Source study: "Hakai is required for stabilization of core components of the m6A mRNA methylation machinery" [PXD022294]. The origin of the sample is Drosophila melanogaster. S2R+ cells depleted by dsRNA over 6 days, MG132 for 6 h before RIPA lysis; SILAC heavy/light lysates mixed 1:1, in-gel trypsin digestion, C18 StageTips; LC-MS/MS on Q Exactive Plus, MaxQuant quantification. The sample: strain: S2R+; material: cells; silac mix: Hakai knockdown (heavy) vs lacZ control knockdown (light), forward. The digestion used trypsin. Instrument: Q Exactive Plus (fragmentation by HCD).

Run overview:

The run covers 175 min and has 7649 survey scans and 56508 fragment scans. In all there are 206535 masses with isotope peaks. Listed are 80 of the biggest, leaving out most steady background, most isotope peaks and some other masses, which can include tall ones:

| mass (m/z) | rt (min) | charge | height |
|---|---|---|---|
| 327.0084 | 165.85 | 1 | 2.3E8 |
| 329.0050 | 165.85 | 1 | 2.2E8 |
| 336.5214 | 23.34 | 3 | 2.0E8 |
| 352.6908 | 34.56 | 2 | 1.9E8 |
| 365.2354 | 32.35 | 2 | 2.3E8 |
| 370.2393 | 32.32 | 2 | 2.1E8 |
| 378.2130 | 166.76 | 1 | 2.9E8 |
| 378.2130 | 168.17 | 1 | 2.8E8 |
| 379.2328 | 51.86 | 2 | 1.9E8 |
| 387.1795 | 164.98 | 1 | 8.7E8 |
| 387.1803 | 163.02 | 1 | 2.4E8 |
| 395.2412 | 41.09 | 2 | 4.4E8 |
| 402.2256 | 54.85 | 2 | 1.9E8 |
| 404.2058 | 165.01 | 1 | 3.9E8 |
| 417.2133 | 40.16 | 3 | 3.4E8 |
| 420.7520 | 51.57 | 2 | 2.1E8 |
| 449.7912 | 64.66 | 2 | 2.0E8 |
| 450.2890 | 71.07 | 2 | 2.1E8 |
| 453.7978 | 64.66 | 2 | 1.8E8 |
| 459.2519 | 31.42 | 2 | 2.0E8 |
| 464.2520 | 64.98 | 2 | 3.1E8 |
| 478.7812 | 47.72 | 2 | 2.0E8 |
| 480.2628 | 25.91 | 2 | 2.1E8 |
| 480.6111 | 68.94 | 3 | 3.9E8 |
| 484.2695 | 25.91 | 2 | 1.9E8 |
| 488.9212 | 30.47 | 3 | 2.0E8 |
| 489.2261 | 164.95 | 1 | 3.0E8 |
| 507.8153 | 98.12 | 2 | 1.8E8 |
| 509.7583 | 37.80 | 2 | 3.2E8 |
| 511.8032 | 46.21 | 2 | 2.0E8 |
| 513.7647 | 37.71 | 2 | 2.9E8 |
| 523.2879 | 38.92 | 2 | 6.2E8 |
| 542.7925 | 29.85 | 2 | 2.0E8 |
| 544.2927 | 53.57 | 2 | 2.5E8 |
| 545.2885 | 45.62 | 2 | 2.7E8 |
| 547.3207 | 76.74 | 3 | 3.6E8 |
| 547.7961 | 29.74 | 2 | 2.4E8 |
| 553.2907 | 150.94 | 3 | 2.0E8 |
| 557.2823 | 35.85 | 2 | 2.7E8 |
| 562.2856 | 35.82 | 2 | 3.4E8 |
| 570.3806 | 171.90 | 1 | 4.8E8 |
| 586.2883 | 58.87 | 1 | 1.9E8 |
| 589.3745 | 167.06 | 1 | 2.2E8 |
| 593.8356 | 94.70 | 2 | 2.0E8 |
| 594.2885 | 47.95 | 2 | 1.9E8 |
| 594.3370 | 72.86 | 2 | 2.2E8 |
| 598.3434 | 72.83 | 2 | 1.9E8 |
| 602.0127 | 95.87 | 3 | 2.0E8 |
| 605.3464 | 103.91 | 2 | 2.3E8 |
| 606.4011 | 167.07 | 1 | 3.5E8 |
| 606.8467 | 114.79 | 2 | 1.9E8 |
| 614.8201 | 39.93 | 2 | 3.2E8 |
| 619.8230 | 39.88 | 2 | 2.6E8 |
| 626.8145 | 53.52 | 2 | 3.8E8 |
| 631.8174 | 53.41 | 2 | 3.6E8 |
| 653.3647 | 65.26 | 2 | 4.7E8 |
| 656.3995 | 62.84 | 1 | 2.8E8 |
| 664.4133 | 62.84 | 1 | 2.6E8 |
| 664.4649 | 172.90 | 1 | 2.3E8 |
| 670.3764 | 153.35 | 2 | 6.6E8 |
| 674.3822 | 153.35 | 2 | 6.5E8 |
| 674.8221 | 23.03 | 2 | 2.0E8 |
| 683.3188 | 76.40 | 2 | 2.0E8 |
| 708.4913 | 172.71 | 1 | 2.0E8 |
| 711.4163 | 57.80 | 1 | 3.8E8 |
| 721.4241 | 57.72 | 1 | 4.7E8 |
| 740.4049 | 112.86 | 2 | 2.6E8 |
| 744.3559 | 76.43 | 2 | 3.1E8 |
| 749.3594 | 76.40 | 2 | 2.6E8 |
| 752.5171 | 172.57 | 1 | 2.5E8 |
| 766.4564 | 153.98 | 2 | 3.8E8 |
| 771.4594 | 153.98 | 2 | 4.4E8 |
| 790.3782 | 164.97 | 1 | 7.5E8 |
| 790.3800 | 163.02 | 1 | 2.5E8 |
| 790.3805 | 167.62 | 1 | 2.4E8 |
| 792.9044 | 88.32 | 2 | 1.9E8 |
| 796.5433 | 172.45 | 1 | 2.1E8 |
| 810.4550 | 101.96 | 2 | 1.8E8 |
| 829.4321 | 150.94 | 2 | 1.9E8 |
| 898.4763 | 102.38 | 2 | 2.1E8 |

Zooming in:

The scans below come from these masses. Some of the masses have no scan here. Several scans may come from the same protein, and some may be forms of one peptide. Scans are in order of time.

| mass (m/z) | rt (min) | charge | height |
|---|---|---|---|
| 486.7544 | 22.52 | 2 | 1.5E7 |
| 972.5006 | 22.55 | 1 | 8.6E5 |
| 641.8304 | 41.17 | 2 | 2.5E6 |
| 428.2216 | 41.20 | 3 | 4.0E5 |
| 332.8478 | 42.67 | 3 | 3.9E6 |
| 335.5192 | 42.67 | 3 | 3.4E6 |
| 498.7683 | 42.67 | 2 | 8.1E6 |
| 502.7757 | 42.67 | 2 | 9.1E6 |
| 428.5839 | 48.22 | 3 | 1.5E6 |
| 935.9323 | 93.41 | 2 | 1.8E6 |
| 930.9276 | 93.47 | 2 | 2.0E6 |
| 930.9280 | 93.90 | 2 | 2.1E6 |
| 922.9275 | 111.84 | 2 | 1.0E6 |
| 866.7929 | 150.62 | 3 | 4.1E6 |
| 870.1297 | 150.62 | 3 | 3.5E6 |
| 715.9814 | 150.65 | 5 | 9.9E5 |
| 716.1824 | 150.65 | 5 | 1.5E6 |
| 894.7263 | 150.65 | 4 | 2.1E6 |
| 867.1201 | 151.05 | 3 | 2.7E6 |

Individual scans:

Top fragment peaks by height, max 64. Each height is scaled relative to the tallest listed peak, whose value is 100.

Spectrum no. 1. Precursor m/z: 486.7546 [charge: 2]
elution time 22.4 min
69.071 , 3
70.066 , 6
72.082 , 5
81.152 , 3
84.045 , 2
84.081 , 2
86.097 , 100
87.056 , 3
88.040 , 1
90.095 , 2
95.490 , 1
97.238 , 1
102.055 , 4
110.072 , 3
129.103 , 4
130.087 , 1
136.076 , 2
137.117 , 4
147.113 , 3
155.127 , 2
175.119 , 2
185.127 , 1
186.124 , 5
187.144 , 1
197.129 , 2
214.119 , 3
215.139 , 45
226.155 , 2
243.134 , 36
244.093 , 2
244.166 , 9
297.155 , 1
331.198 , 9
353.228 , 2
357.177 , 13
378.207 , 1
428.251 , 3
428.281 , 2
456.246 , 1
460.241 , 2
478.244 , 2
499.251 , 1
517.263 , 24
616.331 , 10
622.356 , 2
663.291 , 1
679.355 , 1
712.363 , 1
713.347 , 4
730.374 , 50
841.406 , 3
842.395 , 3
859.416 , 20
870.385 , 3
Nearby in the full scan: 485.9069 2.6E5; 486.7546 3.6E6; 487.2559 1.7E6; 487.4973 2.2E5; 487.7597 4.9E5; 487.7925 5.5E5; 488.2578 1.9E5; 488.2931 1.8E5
Leading candidate: IENVGESPK
Confidence in the match: almost certain, 99%
Next best: none
From: Glorund, isoform D (glo, A0ACD4DAT6)
Peak identities: imm(P) (70.066), imm(V) (72.082), imm(E-H2O) (84.045), imm(K-NH3) (84.081), imm(L/I) (86.097), imm(N) (87.056), imm(E) (102.055), y1-H2O (129.103), y1-NH3 (130.087), y1 (147.113), internal-NV-CO (186.124), internal-NV (214.119), a2 (215.139), y2-H2O (226.155), b2 (243.134), internal-EN (244.093), y2 (244.166), y3 (331.198), b3 (357.177), a4 (428.251), b4 (456.246), y4 (460.241), precursor-NH3^2+ (478.244), y5-H2O (499.251), y5 (517.263), y6 (616.331), y7-H2O (712.363), y7-NH3 (713.347), y7 (730.374), y8-H2O (841.406), y8-NH3 (842.395), y8 (859.416)

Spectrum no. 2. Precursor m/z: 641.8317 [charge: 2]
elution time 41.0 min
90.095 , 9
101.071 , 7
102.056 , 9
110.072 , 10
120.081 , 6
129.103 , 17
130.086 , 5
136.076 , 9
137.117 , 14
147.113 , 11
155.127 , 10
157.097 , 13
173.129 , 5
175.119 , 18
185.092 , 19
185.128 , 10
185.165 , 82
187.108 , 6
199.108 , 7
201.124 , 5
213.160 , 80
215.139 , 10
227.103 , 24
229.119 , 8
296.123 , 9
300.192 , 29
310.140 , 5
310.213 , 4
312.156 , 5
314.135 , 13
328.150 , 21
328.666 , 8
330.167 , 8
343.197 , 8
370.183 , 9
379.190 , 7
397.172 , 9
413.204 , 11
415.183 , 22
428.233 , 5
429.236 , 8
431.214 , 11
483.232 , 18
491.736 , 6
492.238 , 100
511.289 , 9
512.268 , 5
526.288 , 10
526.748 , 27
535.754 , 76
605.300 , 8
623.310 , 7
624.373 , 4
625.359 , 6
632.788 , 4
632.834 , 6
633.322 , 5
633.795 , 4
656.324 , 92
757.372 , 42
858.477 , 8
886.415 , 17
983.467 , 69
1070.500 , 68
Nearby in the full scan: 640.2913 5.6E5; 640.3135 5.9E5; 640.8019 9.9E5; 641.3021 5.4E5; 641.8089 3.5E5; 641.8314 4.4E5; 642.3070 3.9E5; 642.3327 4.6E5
Leading candidate: LVSPETPSETGR[Label:13C(6)15N(4)]
Confidence in the match: almost certain, 99%
Next best: none
From: Ubiquitin carboxyl-terminal hydrolase MINDY-3 homolog (mindy3, Q9VWN5)
Peak identities: imm(E) (102.056), internal-SP-CO (157.097), internal-SP (185.092), y1 (185.128), a2 (185.165), internal-VS (187.108), internal-TP (199.108), b2 (213.160), internal-PE (227.103), internal-SPE-H2O (296.123), b3 (300.192), internal-PET-H2O (310.140), internal-SPE (314.135), internal-PET (328.150), y6^2+ (328.666), y3 (343.197), y7-H2O^2+ (370.183), y7^2+ (379.190), internal-VSPE (413.204), internal-SPET (415.183), y9-H2O^2+ (483.232), y9^2+ (492.238), b5 (526.288), y10-H2O^2+ (526.748), y10^2+ (535.754), precursor-NH3^2+ (633.322), y6 (656.324), y7 (757.372), y8 (886.415), y9 (983.467), y10 (1070.500)

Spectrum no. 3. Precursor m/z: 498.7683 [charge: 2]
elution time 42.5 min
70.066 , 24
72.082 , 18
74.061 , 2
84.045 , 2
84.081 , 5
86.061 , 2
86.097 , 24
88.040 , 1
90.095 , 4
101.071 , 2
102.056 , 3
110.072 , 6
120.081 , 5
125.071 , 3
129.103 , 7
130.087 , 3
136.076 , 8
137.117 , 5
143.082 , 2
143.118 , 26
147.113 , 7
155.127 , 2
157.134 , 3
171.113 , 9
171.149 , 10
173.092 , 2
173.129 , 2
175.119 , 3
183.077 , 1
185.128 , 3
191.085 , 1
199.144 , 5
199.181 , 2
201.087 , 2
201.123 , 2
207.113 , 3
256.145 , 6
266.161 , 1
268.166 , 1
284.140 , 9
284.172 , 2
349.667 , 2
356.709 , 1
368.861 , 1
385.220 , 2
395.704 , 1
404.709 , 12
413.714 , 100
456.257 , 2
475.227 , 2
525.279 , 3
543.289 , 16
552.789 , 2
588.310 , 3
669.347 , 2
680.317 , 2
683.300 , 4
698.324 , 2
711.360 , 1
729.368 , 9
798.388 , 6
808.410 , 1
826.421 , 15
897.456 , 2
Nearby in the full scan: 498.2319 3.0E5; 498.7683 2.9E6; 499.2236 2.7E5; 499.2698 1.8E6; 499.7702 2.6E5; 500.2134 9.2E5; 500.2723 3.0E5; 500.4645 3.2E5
Leading candidate: GLPWSATHK
Confidence in the match: almost certain, 99%
Next best: none
From: Glorund, isoform D (glo, A0ACD4DAT6)
Peak identities: imm(P) (70.066), imm(T) (74.061), imm(K-NH3) (84.081), imm(L/I) (86.097), imm(H) (110.072), y1-H2O (129.103), y1-NH3 (130.087), a2 (143.118), y1 (147.113), b2 (171.113), internal-AT (173.092), internal-PW-CO (256.145), y2-H2O (266.161), b3 (268.166), internal-PW (284.140), y2 (284.172), y3 (385.220), y7-H2O^2+ (404.709), y7^2+ (413.714), y4 (456.257), y5-H2O (525.279), y5 (543.289), internal-PWSATH (680.317), y6-H2O (711.360), y6 (729.368), y7-H2O (808.410), y7 (826.421)

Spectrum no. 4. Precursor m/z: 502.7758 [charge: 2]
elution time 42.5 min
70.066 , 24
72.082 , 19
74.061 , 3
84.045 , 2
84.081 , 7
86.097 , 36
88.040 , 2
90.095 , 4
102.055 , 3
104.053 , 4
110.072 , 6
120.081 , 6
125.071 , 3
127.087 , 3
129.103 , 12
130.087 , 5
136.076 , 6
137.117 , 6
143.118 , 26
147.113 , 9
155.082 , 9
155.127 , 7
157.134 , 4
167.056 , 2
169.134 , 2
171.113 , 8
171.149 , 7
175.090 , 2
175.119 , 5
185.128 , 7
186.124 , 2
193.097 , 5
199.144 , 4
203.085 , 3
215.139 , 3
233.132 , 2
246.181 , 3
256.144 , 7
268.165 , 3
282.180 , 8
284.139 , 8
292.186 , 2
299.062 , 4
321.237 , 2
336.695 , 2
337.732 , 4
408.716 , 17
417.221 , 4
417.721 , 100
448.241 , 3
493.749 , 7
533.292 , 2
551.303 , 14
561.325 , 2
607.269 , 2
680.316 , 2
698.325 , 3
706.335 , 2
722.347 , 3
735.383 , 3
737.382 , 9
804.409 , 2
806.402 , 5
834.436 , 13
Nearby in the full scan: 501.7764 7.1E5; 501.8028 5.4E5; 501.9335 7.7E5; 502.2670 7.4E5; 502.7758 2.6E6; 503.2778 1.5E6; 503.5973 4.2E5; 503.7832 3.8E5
Relative to scan 3, the neutral mass is about 8.01 Da heavier. Recurring here: that scan's b2 and b3. Shifted by that mass: scan 3's y1 to 155.127, y2 to 292.186, y5 to 551.303, y6 to 737.382, y7 to 834.436.
Leading candidate: GLPWSATHK[Label:13C(6)15N(2)]
Confidence in the match: almost certain, 98%
Next best: none
From: Glorund, isoform D (glo, A0ACD4DAT6)
Peak identities: imm(P) (70.066), imm(T) (74.061), imm(L/I) (86.097), imm(H) (110.072), y1-H2O (137.117), a2 (143.118), y1 (155.127), b2 (171.113), internal-PW-CO (256.144), b3 (268.165), internal-PW (284.139), y2 (292.186), y7-H2O^2+ (408.716), y7^2+ (417.721), y5-H2O (533.292), y5 (551.303), internal-PWSATH (680.316), y6 (737.382), y7 (834.436)

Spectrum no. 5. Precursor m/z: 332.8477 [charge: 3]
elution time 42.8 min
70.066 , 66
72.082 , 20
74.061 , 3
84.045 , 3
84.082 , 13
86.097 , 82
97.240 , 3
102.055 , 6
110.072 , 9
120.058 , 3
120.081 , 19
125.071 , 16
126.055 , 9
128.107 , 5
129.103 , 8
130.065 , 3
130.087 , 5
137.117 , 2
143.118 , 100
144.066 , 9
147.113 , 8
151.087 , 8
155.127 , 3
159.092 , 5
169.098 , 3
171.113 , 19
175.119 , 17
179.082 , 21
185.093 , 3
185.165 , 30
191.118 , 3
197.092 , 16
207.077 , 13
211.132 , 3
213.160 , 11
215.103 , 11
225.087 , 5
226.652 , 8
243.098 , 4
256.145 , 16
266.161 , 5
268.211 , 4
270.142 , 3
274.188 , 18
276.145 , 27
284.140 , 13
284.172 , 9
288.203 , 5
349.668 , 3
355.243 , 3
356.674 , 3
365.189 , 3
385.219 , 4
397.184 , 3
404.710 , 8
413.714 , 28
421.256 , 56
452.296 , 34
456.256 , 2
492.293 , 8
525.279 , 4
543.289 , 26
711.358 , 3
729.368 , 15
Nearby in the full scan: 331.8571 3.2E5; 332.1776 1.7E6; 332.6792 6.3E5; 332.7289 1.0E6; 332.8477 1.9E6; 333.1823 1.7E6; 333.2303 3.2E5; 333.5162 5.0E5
The same neutral mass as scan 3, in a different charge state and at about the same time. The peaks in common include that scan's b2, y1, y2, y3, y4, y5, y6 and y7^2+.
Leading candidate: GLPWSATHK
Confidence in the match: almost certain, 99%
Next best: none
From: Glorund, isoform D (glo, A0ACD4DAT6)
Peak identities: imm(P) (70.066), y1^2+ (74.061), imm(K-NH3) (84.082), imm(L/I) (86.097), imm(H) (110.072), y1-H2O (129.103), y1-NH3 (130.087), a2 (143.118), y1 (147.113), imm(W) (159.092), b2 (171.113), internal-PW-CO (256.145), y2-H2O (266.161), y7^3+ (276.145), internal-PW (284.140), y2 (284.172), y6-NH3^2+ (356.674), y6^2+ (365.189), y3 (385.219), internal-SATH (397.184), y7-H2O^2+ (404.710), y7^2+ (413.714), y4 (456.256), y5-H2O (525.279), y5 (543.289), y6-H2O (711.358), y6 (729.368)

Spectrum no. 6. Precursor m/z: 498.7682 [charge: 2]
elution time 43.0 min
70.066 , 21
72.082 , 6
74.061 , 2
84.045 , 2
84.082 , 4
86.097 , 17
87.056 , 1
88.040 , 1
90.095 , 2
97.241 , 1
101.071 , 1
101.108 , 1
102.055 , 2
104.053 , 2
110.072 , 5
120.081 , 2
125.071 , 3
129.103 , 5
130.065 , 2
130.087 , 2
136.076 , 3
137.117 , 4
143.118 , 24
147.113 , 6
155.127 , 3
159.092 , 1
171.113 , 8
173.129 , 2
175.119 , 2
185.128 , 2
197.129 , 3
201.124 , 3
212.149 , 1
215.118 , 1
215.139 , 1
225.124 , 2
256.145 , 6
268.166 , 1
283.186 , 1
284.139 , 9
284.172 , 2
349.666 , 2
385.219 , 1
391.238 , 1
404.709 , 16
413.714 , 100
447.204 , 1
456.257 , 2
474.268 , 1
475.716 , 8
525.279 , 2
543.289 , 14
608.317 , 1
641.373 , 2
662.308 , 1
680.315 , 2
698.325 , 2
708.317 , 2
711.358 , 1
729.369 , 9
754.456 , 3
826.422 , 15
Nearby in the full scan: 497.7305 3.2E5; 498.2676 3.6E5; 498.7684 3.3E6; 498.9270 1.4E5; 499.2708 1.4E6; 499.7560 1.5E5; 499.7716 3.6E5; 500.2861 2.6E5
The same precursor as scan 3 and at about the same time. Recurring here: that scan's y1, y2, y3, y4, y5, y6, y7 and y7^2+.
Leading candidate: GLPWSATHK
Confidence in the match: almost certain, 99%
Next best: none
From: Glorund, isoform D (glo, A0ACD4DAT6)
Peak identities: imm(P) (70.066), imm(T) (74.061), imm(K-NH3) (84.082), imm(L/I) (86.097), imm(K) (101.108), imm(H) (110.072), y1-H2O (129.103), y1-NH3 (130.087), a2 (143.118), y1 (147.113), imm(W) (159.092), b2 (171.113), internal-PW-CO (256.145), b3 (268.166), internal-PW (284.139), y2 (284.172), y3 (385.219), y7-H2O^2+ (404.709), y7^2+ (413.714), y4 (456.257), y5-H2O (525.279), y5 (543.289), internal-PWSATH (680.315), y6-H2O (711.358), y6 (729.369), y7 (826.422)

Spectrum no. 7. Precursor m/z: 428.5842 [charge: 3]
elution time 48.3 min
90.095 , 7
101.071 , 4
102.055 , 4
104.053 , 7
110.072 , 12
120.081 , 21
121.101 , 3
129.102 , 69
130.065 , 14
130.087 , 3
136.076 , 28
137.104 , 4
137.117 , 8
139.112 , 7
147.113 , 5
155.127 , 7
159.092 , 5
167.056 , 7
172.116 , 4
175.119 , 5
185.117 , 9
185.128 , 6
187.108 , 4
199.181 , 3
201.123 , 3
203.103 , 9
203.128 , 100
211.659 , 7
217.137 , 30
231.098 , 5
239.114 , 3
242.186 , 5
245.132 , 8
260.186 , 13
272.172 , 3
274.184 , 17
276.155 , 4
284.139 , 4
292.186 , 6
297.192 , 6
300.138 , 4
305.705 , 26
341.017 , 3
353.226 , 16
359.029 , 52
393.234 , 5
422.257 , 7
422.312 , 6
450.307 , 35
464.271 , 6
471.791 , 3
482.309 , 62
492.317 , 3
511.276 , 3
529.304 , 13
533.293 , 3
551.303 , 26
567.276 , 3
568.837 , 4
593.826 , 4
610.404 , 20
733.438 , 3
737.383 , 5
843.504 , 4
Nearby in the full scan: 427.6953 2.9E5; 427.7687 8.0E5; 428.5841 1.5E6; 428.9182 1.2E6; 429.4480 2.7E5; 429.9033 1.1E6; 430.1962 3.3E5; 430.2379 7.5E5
Against scan 4, the neutral mass is about 279.19 Da heavier. The peaks in common include that scan's y1, y2, y5 and y6. Shifted by that mass: scan 4's b2 to 450.307 (b4 here).
Leading candidate: LR[Label:13C(6)15N(4)]GLPWSATHK[Label:13C(6)15N(2)]
Confidence in the match: almost certain, 99%
Next best: none
From: Glorund, isoform D (glo, A0ACD4DAT6)
Peak identities: imm(H) (110.072), y1-H2O (137.117), y1 (155.127), imm(W) (159.092), b5^2+ (274.184), y5^2+ (276.155), y2 (292.186), y3 (393.234), a4 (422.312), b4 (450.307), y4 (464.271), y5-H2O (533.293), y5 (551.303), b6 (733.438), y6 (737.383)

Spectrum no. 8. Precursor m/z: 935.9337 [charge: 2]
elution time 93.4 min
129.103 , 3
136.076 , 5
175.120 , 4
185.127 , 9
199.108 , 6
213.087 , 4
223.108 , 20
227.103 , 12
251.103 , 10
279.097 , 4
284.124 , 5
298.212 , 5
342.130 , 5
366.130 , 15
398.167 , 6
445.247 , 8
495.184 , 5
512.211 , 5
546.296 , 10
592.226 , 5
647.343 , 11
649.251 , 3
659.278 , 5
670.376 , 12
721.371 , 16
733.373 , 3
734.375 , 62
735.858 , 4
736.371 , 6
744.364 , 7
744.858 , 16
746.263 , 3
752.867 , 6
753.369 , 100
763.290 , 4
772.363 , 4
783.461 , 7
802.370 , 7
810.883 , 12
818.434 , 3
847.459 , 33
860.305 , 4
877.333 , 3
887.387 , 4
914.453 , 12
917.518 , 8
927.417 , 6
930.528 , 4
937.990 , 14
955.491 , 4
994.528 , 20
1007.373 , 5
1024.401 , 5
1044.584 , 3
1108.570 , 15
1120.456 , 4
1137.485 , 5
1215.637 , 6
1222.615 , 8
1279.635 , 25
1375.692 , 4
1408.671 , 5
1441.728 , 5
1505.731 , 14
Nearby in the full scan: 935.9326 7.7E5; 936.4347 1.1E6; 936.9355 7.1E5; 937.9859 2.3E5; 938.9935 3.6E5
Leading candidate: SYDPEGNNFISTTM[Oxidation]LR[Label:13C(6)15N(4)]
Confidence in the match: almost certain, 99%
Next best: none
From: Ubiquitin carboxyl-terminal hydrolase MINDY-3 homolog (mindy3, Q9VWN5)
Peak identities: imm(Y) (136.076), y1 (185.127), internal-PE-CO (199.108), internal-DP (213.087), a2 (223.108), internal-PE (227.103), b2 (251.103), internal-YD (279.097), internal-PEG (284.124), y2 (298.212), internal-DPE (342.130), b3 (366.130), internal-PEGN (398.167), y3 (445.247), internal-PEGNN (512.211), y4 (546.296), b5 (592.226), y5 (647.343), b6 (649.251), internal-PEGNNF (659.278), y6-CH4SO (670.376), y13-CH4SO^2+ (721.371), y6 (734.375), y13-H2O^2+ (744.364), y13-NH3^2+ (744.858), b7-NH3 (746.263), y13^2+ (753.369), b7 (763.290), y7-CH4SO (783.461), y14-NH3^2+ (802.370), y14^2+ (810.883), y7 (847.459), b8-NH3 (860.305), b8 (877.333), precursor-NH3^2+ (927.417), y8-CH4SO (930.528), y8 (994.528), b9-NH3 (1007.373), b9 (1024.401), y9 (1108.570), b10-NH3 (1120.456), b10 (1137.485), y11-CH4SO (1215.637), y10 (1222.615), y11 (1279.635), y12 (1408.671), y13-CH4SO (1441.728), y13 (1505.731)

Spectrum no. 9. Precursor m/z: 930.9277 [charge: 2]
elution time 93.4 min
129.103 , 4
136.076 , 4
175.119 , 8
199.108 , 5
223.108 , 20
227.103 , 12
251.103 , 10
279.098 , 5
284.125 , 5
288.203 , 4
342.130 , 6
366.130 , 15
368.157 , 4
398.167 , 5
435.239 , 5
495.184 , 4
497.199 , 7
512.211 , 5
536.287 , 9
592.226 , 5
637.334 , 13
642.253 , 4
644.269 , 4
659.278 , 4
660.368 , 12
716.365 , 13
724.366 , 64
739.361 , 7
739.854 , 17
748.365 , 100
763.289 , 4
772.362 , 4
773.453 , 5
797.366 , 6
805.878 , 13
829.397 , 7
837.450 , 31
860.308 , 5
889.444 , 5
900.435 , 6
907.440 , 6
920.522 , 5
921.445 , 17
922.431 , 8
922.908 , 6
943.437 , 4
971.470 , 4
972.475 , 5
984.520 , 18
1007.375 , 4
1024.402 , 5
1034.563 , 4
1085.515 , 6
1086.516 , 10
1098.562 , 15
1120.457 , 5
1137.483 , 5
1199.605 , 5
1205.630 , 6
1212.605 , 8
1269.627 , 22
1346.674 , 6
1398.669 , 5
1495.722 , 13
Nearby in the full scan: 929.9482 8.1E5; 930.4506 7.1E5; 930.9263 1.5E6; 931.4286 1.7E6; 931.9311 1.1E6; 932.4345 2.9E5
Compared with scan 8, this peptide measures about 10.01 Da lighter. Shared peaks include that scan's b2, b3, b5, b7, b9 and b10. Shifted by that mass: scan 8's y1 to 175.119, y2 to 288.203, y3 to 435.239, y4 to 536.287, y5 to 637.334.
Leading candidate: SYDPEGNNFISTTM[Oxidation]LR
Confidence in the match: almost certain, 99%
Next best: none
From: Ubiquitin carboxyl-terminal hydrolase MINDY-3 homolog (mindy3, Q9VWN5)
Peak identities: imm(Y) (136.076), y1 (175.119), internal-PE-CO (199.108), a2 (223.108), internal-PE (227.103), b2 (251.103), internal-YD (279.098), internal-PEG (284.125), y2 (288.203), internal-DPE (342.130), b3 (366.130), internal-PEGN (398.167), y3 (435.239), internal-PEGNN (512.211), y4 (536.287), b5 (592.226), y5 (637.334), internal-PEGNNF (659.278), y6-CH4SO (660.368), y13-CH4SO^2+ (716.365), y6 (724.366), y13-H2O^2+ (739.361), y13-NH3^2+ (739.854), y13^2+ (748.365), b7 (763.289), y7-CH4SO (773.453), y14-NH3^2+ (797.366), y14^2+ (805.878), y7 (837.450), b8-NH3 (860.308), y8-CH4SO (920.522), y8 (984.520), b9-NH3 (1007.375), b9 (1024.402), y9-CH4SO (1034.563), y9 (1098.562), b10-NH3 (1120.457), b10 (1137.483), y11-CH4SO (1205.630), y10 (1212.605), y11 (1269.627), y12 (1398.669), y13 (1495.722)

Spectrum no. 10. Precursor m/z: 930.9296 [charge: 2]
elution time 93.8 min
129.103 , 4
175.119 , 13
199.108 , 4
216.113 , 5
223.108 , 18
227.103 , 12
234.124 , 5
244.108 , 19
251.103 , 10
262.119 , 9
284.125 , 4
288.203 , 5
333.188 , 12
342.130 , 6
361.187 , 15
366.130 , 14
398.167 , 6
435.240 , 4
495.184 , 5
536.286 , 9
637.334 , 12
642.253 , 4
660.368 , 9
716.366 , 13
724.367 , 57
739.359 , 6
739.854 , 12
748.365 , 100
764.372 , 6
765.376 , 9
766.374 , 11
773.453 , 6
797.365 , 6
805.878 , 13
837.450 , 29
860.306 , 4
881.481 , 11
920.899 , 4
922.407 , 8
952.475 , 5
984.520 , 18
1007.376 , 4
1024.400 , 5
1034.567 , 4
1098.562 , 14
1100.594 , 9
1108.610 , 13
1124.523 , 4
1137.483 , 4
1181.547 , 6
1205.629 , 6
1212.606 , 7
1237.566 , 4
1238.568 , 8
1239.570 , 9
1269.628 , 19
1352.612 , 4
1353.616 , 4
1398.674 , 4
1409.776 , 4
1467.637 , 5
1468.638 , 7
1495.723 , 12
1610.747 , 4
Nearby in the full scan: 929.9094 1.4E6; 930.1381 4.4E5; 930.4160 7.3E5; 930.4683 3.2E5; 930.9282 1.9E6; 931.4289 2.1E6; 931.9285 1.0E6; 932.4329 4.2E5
Same precursor as scan 9 and at about the same time. Recurring here: scan 9's y8, y9, y10, y11, y12, y13, y13^2+ and y14^2+.
Leading candidate: SYDPEGNNFISTTM[Oxidation]LR
Confidence in the match: almost certain, 99%
Next best: none
From: Ubiquitin carboxyl-terminal hydrolase MINDY-3 homolog (mindy3, Q9VWN5)
Peak identities: y1 (175.119), internal-PE-CO (199.108), a2 (223.108), internal-PE (227.103), internal-NF-CO (234.124), b2 (251.103), internal-NF (262.119), internal-PEG (284.125), y2 (288.203), internal-DPE (342.130), b3 (366.130), internal-PEGN (398.167), y3 (435.240), y4 (536.286), y5 (637.334), y6-CH4SO (660.368), y13-CH4SO^2+ (716.366), y6 (724.367), y13-H2O^2+ (739.359), y13-NH3^2+ (739.854), y13^2+ (748.365), y7-CH4SO (773.453), y14-NH3^2+ (797.365), y14^2+ (805.878), y7 (837.450), b8-NH3 (860.306), precursor-NH3^2+ (922.407), y8 (984.520), b9-NH3 (1007.376), b9 (1024.400), y9-CH4SO (1034.567), y9 (1098.562), b10 (1137.483), y11-CH4SO (1205.629), y10 (1212.606), y11 (1269.628), y12 (1398.674), y13 (1495.723), y14 (1610.747)

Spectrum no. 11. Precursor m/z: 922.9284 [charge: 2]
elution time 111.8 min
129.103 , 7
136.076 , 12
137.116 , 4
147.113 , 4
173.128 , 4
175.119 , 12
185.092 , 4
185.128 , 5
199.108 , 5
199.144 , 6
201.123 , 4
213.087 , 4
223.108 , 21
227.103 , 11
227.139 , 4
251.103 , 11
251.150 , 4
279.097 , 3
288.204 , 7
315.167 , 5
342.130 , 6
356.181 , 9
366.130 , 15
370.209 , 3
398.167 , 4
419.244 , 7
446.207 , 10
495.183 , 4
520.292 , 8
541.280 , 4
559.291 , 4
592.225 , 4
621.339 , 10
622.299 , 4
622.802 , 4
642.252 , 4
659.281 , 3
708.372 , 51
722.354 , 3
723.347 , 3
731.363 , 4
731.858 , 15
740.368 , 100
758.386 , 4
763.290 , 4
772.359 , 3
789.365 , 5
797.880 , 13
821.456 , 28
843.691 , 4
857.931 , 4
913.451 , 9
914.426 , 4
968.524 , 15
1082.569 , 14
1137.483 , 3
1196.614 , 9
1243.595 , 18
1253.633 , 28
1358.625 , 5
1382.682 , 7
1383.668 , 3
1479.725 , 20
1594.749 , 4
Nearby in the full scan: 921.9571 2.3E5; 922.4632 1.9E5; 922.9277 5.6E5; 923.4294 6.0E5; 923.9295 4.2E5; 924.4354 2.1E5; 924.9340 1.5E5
Relative to scan 9, this peptide measures about 16.00 Da lighter. The peaks in common include scan 9's b2, b3, b5, b7, b10, y1 and y2. Shifted by that mass: scan 9's y3 to 419.244, y4 to 520.292, y5 to 621.339, y6 to 708.372, y7 to 821.456.
Leading candidate: SYDPEGNNFISTTMLR
Confidence in the match: almost certain, 99%
Next best: none
From: Ubiquitin carboxyl-terminal hydrolase MINDY-3 homolog (mindy3, Q9VWN5)
Peak identities: imm(Y) (136.076), internal-IS-CO (173.128), y1 (175.119), internal-DP-CO (185.092), internal-PE-CO (199.108), internal-IS (201.123), internal-DP (213.087), a2 (223.108), internal-PE (227.103), b2 (251.103), internal-YD (279.097), y2 (288.204), internal-DPE (342.130), b3 (366.130), internal-PEGN (398.167), y3 (419.244), y4 (520.292), b5 (592.225), y5 (621.339), internal-PEGNNF (659.281), y6 (708.372), y13-H2O^2+ (731.363), y13-NH3^2+ (731.858), y13^2+ (740.368), b7 (763.290), y14-NH3^2+ (789.365), y14^2+ (797.880), y7 (821.456), y8 (968.524), y9 (1082.569), b10 (1137.483), y10 (1196.614), y11 (1253.633), y12 (1382.682), y13 (1479.725), y14 (1594.749)

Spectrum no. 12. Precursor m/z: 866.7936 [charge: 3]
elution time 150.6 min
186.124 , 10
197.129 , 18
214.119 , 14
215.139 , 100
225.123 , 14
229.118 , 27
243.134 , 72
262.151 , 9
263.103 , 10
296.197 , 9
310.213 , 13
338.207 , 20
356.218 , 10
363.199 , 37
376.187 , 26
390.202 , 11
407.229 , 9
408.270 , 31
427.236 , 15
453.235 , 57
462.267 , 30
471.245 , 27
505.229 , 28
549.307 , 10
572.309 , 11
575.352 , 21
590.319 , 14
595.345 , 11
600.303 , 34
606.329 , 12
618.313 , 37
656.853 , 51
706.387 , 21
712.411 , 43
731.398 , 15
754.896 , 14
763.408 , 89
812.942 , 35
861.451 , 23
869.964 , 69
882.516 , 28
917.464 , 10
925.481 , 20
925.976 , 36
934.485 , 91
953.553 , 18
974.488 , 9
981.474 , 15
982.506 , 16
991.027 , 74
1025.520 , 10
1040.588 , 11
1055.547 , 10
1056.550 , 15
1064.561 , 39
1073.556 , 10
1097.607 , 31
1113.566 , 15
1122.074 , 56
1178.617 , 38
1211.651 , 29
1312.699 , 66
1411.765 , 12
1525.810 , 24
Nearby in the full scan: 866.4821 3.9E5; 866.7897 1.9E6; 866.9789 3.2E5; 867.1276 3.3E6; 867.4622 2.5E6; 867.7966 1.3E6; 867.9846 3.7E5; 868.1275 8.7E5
Leading candidate: EILDFLENVNVTNGSAGIHLVTSR
Confidence in the match: almost certain, 99%
Next best: none
From: Glorund, isoform D (glo, A0ACD4DAT6)
Peak identities: internal-NV-CO (186.124), internal-NV (214.119), a2 (215.139), b2-H2O (225.123), internal-LD (229.118), b2 (243.134), y2 (262.151), internal-DF (263.103), b3-H2O (338.207), b3 (356.218), y3 (363.199), internal-LDF (376.187), internal-FLE (390.202), b4-H2O (453.235), y4 (462.267), b4 (471.245), internal-DFLE (505.229), y11^2+ (549.307), y5 (575.352), a5 (590.319), b5-H2O (600.303), y12^2+ (606.329), b5 (618.313), y13^2+ (656.853), y14^2+ (706.387), y6 (712.411), b6 (731.398), y15-NH3^2+ (754.896), y15^2+ (763.408), y16^2+ (812.942), y17-NH3^2+ (861.451), y17^2+ (869.964), y8 (882.516), y18-H2O^2+ (925.481), y18-NH3^2+ (925.976), y18^2+ (934.485), y9 (953.553), b8 (974.488), y19-NH3^2+ (982.506), y19^2+ (991.027), y10 (1040.588), b9-H2O (1055.547), y20^2+ (1064.561), b9 (1073.556), y11 (1097.607), y21-NH3^2+ (1113.566), y21^2+ (1122.074), y22^2+ (1178.617), y12 (1211.651), y13 (1312.699), y14 (1411.765), y15 (1525.810)

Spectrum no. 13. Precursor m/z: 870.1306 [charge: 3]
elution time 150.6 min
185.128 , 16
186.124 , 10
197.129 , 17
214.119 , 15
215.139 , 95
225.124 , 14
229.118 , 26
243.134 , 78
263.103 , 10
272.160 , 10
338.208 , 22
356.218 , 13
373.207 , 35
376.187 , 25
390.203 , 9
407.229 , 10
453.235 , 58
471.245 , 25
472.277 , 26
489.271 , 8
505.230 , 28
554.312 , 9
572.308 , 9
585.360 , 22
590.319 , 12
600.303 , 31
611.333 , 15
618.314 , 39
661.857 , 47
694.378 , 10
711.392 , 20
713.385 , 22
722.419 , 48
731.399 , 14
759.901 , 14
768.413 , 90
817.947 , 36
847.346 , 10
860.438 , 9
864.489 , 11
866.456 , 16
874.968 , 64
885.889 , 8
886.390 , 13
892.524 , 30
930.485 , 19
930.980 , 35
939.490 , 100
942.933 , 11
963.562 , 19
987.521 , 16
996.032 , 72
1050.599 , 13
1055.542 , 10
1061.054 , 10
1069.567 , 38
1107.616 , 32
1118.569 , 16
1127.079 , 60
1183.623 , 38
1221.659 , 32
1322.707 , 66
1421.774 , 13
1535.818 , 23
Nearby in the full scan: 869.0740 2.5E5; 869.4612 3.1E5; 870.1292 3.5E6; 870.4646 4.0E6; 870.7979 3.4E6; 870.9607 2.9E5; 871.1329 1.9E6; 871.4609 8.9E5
Against scan 12, this peptide measures about 10.01 Da heavier. The peaks in common include that scan's b2, b3, b4, b5 and b6. Moved by the same mass: that scan's y2 to 272.160, y3 to 373.207, y4 to 472.277, y5 to 585.360, y6 to 722.419.
Leading candidate: EILDFLENVNVTNGSAGIHLVTSR[Label:13C(6)15N(4)]
Confidence in the match: almost certain, 99%
Next best: none
From: Glorund, isoform D (glo, A0ACD4DAT6)
Peak identities: y1 (185.128), internal-NV-CO (186.124), internal-NV (214.119), a2 (215.139), b2-H2O (225.124), internal-LD (229.118), b2 (243.134), internal-DF (263.103), y2 (272.160), b3-H2O (338.208), b3 (356.218), y3 (373.207), internal-LDF (376.187), internal-FLE (390.203), b4-H2O (453.235), b4 (471.245), y4 (472.277), internal-ILDF (489.271), internal-DFLE (505.230), y11^2+ (554.312), y5 (585.360), a5 (590.319), b5-H2O (600.303), y12^2+ (611.333), b5 (618.314), y13^2+ (661.857), y14^2+ (711.392), b6-H2O (713.385), y6 (722.419), b6 (731.399), y15-NH3^2+ (759.901), y15^2+ (768.413), y16^2+ (817.947), b7 (860.438), y17-NH3^2+ (866.456), y17^2+ (874.968), y8 (892.524), y18-H2O^2+ (930.485), y18-NH3^2+ (930.980), y18^2+ (939.490), y9 (963.562), y19-NH3^2+ (987.521), y19^2+ (996.032), y10 (1050.599), b9-H2O (1055.542), y20-NH3^2+ (1061.054), y20^2+ (1069.567), y11 (1107.616), y21^2+ (1127.079), y22^2+ (1183.623), y12 (1221.659), y13 (1322.707), y14 (1421.774), y15 (1535.818)

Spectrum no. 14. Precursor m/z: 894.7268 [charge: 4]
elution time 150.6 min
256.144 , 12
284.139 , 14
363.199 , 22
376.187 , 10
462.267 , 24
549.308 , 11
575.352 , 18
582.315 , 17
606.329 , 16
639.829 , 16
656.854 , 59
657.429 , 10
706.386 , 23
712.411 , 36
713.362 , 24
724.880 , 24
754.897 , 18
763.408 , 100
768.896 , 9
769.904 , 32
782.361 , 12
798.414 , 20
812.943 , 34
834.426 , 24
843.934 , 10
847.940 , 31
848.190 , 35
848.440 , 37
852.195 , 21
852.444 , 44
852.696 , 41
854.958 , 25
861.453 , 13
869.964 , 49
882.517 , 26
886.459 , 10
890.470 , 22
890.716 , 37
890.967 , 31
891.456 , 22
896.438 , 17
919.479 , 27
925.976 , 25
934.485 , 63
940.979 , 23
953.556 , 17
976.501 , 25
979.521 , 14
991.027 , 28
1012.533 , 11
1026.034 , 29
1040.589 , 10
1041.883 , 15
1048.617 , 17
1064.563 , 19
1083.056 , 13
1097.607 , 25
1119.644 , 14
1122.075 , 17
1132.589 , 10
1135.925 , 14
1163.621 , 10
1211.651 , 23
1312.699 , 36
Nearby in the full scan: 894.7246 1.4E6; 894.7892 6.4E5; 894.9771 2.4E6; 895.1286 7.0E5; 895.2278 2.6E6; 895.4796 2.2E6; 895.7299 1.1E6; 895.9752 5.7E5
Against scan 12, the neutral mass is about 977.52 Da heavier. Recurring here: that scan's y14^2+, y15^2+, y16^2+, y17^2+, y18^2+, y19^2+, y20^2+ and y21^2+.
Leading candidate: GLPWSATHKEILDFLENVNVTNGSAGIHLVTSR
Confidence in the match: almost certain, 99%
Next best: none
From: Glorund, isoform D (glo, A0ACD4DAT6)
Peak identities: internal-PW-CO (256.144), internal-PW (284.139), y3 (363.199), internal-LDF (376.187), y4 (462.267), y11^2+ (549.308), y5 (575.352), y12^2+ (606.329), y13^2+ (656.854), y14^2+ (706.386), y6 (712.411), b7 (713.362), b13^2+ (724.880), y15-NH3^2+ (754.897), y15^2+ (763.408), b14^2+ (798.414), y16^2+ (812.943), y31^4+ (852.195), y31^4+ 13C (852.444), y31^4+ 13C2 (852.696), b15^2+ (854.958), y17-NH3^2+ (861.453), y17^2+ (869.964), y8 (882.517), precursor-NH3^4+ (890.470), precursor-NH3^4+ 13C (890.716), precursor-NH3^4+ 13C2 (890.967), b16^2+ (919.479), y18-NH3^2+ (925.976), y18^2+ (934.485), y9 (953.556), b17^2+ (976.501), y19^2+ (991.027), y28^3+ (1012.533), b18^2+ (1026.034), y10 (1040.589), y20^2+ (1064.563), b19^2+ (1083.056), y11 (1097.607), y21^2+ (1122.075), b20^2+ (1132.589), y31^3+ (1135.925), y12 (1211.651), y13 (1312.699)

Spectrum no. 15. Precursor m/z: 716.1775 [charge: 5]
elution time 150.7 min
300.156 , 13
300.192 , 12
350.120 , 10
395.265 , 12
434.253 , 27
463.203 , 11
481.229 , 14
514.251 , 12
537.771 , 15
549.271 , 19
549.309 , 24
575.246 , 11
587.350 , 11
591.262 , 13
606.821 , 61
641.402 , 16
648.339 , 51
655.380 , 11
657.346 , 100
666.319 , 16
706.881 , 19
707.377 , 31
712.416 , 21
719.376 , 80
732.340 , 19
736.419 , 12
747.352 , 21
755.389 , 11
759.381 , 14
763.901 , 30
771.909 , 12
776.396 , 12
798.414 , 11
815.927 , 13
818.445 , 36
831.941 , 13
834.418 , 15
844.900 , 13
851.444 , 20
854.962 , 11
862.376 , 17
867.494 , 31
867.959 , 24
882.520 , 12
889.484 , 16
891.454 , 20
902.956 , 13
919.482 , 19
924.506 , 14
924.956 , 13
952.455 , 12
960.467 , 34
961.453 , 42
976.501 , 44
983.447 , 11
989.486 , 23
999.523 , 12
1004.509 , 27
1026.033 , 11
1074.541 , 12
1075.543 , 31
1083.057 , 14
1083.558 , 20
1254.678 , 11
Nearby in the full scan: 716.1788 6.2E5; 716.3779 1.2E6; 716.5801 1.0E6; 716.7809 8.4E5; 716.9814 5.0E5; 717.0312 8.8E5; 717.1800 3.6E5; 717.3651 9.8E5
Against scan 14, this peptide measures about 0.97 Da heavier. Shared peaks include scan 14's b15^2+, b16^2+, b17^2+, b18^2+, b19^2+, y6, y8 and y11^2+. Moved by the same mass, divided by the ion's charge: scan 14's y12^2+ to 606.821, y13^2+ to 657.346, y14^2+ to 706.881, y15^2+ to 763.901.
Leading candidate: GLPWSATHKEILDFLENVNVTN[Deamidated]GSAGIHLVTSR
Confidence in the match: highly likely, 90%
Next best: none
From: Glorund, isoform D (glo, A0ACD4DAT6)
Peak identities: y11^2+ (549.309), y12^2+ (606.821), y13-H2O^2+ (648.339), y13^2+ (657.346), y14^2+ (706.881), y14^2+ 13C (707.377), y6 (712.416), b20^3+ (755.389), y15^2+ (763.901), b14^2+ (798.414), b15^2+ (854.962), y8 (882.520), b16^2+ (919.482), b17^2+ (976.501), b18^2+ (1026.033), b19-NH3^2+ (1074.541), b19^2+ (1083.057), b19^2+ 13C (1083.558)

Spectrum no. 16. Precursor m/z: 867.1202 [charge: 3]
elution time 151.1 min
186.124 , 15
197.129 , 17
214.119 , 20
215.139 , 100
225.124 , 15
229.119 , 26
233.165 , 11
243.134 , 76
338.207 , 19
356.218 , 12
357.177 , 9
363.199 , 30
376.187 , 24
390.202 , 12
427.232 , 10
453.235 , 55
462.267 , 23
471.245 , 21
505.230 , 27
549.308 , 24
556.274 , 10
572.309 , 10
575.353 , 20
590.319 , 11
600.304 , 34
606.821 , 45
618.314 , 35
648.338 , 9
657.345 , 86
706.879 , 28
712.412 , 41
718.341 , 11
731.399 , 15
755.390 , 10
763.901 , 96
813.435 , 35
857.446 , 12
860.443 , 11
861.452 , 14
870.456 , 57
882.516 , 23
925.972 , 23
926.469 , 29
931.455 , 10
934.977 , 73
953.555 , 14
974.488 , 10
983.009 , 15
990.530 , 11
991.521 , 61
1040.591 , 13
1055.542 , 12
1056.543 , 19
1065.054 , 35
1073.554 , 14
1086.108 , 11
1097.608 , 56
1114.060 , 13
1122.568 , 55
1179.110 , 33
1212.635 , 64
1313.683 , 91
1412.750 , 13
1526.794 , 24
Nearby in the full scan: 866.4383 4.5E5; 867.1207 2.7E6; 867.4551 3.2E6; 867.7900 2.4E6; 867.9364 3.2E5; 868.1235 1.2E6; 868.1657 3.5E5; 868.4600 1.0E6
Relative to scan 12, the neutral mass is about 0.98 Da heavier. The peaks in common include that scan's y4, y5, y6, y8, y9, y10, y11 and y11^2+. Shifted by that mass, divided by the ion's charge: scan 12's y12 to 1212.635, y12^2+ to 606.821, y13 to 1313.683, y13^2+ to 657.345, y14 to 1412.750.
Leading candidate: EILDFLENVNVTN[Deamidated]GSAGIHLVTSR
Confidence in the match: almost certain, 99%
Next best: none
From: Glorund, isoform D (glo, A0ACD4DAT6)
Peak identities: internal-NV-CO (186.124), internal-NV (214.119), a2 (215.139), b2-H2O (225.124), internal-LD (229.119), b2 (243.134), b3-H2O (338.207), b3 (356.218), internal-LEN (357.177), y3 (363.199), internal-LDF (376.187), internal-FLE (390.202), internal-NVNV (427.232), b4-H2O (453.235), y4 (462.267), b4 (471.245), internal-DFLE (505.230), y11^2+ (549.308), y5 (575.353), a5 (590.319), b5-H2O (600.304), y12^2+ (606.821), b5 (618.314), y13-H2O^2+ (648.338), y13^2+ (657.345), y14^2+ (706.879), y6 (712.412), b6 (731.399), y15-NH3^2+ (755.390), y15^2+ (763.901), y16^2+ (813.435), b7 (860.443), y17^2+ (870.456), y8 (882.516), y18-H2O^2+ (925.972), y18-NH3^2+ (926.469), y18^2+ (934.977), y9 (953.555), b8 (974.488), y19-NH3^2+ (983.009), y19^2+ (991.521), y10 (1040.591), b9-H2O (1055.542), y20^2+ (1065.054), b9 (1073.554), y11 (1097.608), y21-NH3^2+ (1114.060), y21^2+ (1122.568), y22^2+ (1179.110), y12 (1212.635), y13 (1313.683), y14 (1412.750), y15 (1526.794)

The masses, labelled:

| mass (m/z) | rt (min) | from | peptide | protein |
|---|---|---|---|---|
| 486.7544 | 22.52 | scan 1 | IENVGESPK | glo |
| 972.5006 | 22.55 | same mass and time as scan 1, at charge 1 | IENVGESPK | glo |
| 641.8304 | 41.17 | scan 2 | LVSPETPSETGR[Label:13C(6)15N(4)] | mindy3 |
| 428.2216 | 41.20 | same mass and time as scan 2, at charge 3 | LVSPETPSETGR[Label:13C(6)15N(4)] | mindy3 |
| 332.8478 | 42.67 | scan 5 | GLPWSATHK | glo |
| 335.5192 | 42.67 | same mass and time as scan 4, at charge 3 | GLPWSATHK[Label:13C(6)15N(2)] | glo |
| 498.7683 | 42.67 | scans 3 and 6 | GLPWSATHK | glo |
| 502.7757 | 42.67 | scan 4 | GLPWSATHK[Label:13C(6)15N(2)] | glo |
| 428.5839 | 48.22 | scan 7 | LR[Label:13C(6)15N(4)]GLPWSATHK[Label:13C(6)15N(2)] | glo |
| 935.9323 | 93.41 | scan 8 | SYDPEGNNFISTTM[Oxidation]LR[Label:13C(6)15N(4)] | mindy3 |
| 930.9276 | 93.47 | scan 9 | SYDPEGNNFISTTM[Oxidation]LR | mindy3 |
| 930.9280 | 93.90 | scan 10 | SYDPEGNNFISTTM[Oxidation]LR | mindy3 |
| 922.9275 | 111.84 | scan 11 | SYDPEGNNFISTTMLR | mindy3 |
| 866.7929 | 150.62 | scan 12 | EILDFLENVNVTNGSAGIHLVTSR | glo |
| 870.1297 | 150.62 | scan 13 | EILDFLENVNVTNGSAGIHLVTSR[Label:13C(6)15N(4)] | glo |
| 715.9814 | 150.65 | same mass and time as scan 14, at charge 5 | GLPWSATHKEILDFLENVNVTNGSAGIHLVTSR | glo |
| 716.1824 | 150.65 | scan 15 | GLPWSATHKEILDFLENVNVTN[Deamidated]GSAGIHLVTSR | glo |
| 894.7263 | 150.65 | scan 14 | GLPWSATHKEILDFLENVNVTNGSAGIHLVTSR | glo |
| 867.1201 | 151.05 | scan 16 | EILDFLENVNVTN[Deamidated]GSAGIHLVTSR | glo |

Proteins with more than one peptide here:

- Scans 1, 3, 4, 5, 6, 7, 12, 13, 14, 15 and 16: 5 peptides of Glorund, isoform D (glo, A0ACD4DAT6). These scans cover residues 41-49 and 53-87 of its 586 residues.
- Scans 2, 8, 9, 10 and 11: 2 peptides of Ubiquitin carboxyl-terminal hydrolase MINDY-3 homolog (mindy3, Q9VWN5). These scans cover residues 414-425 and 430-445 of its 560 residues.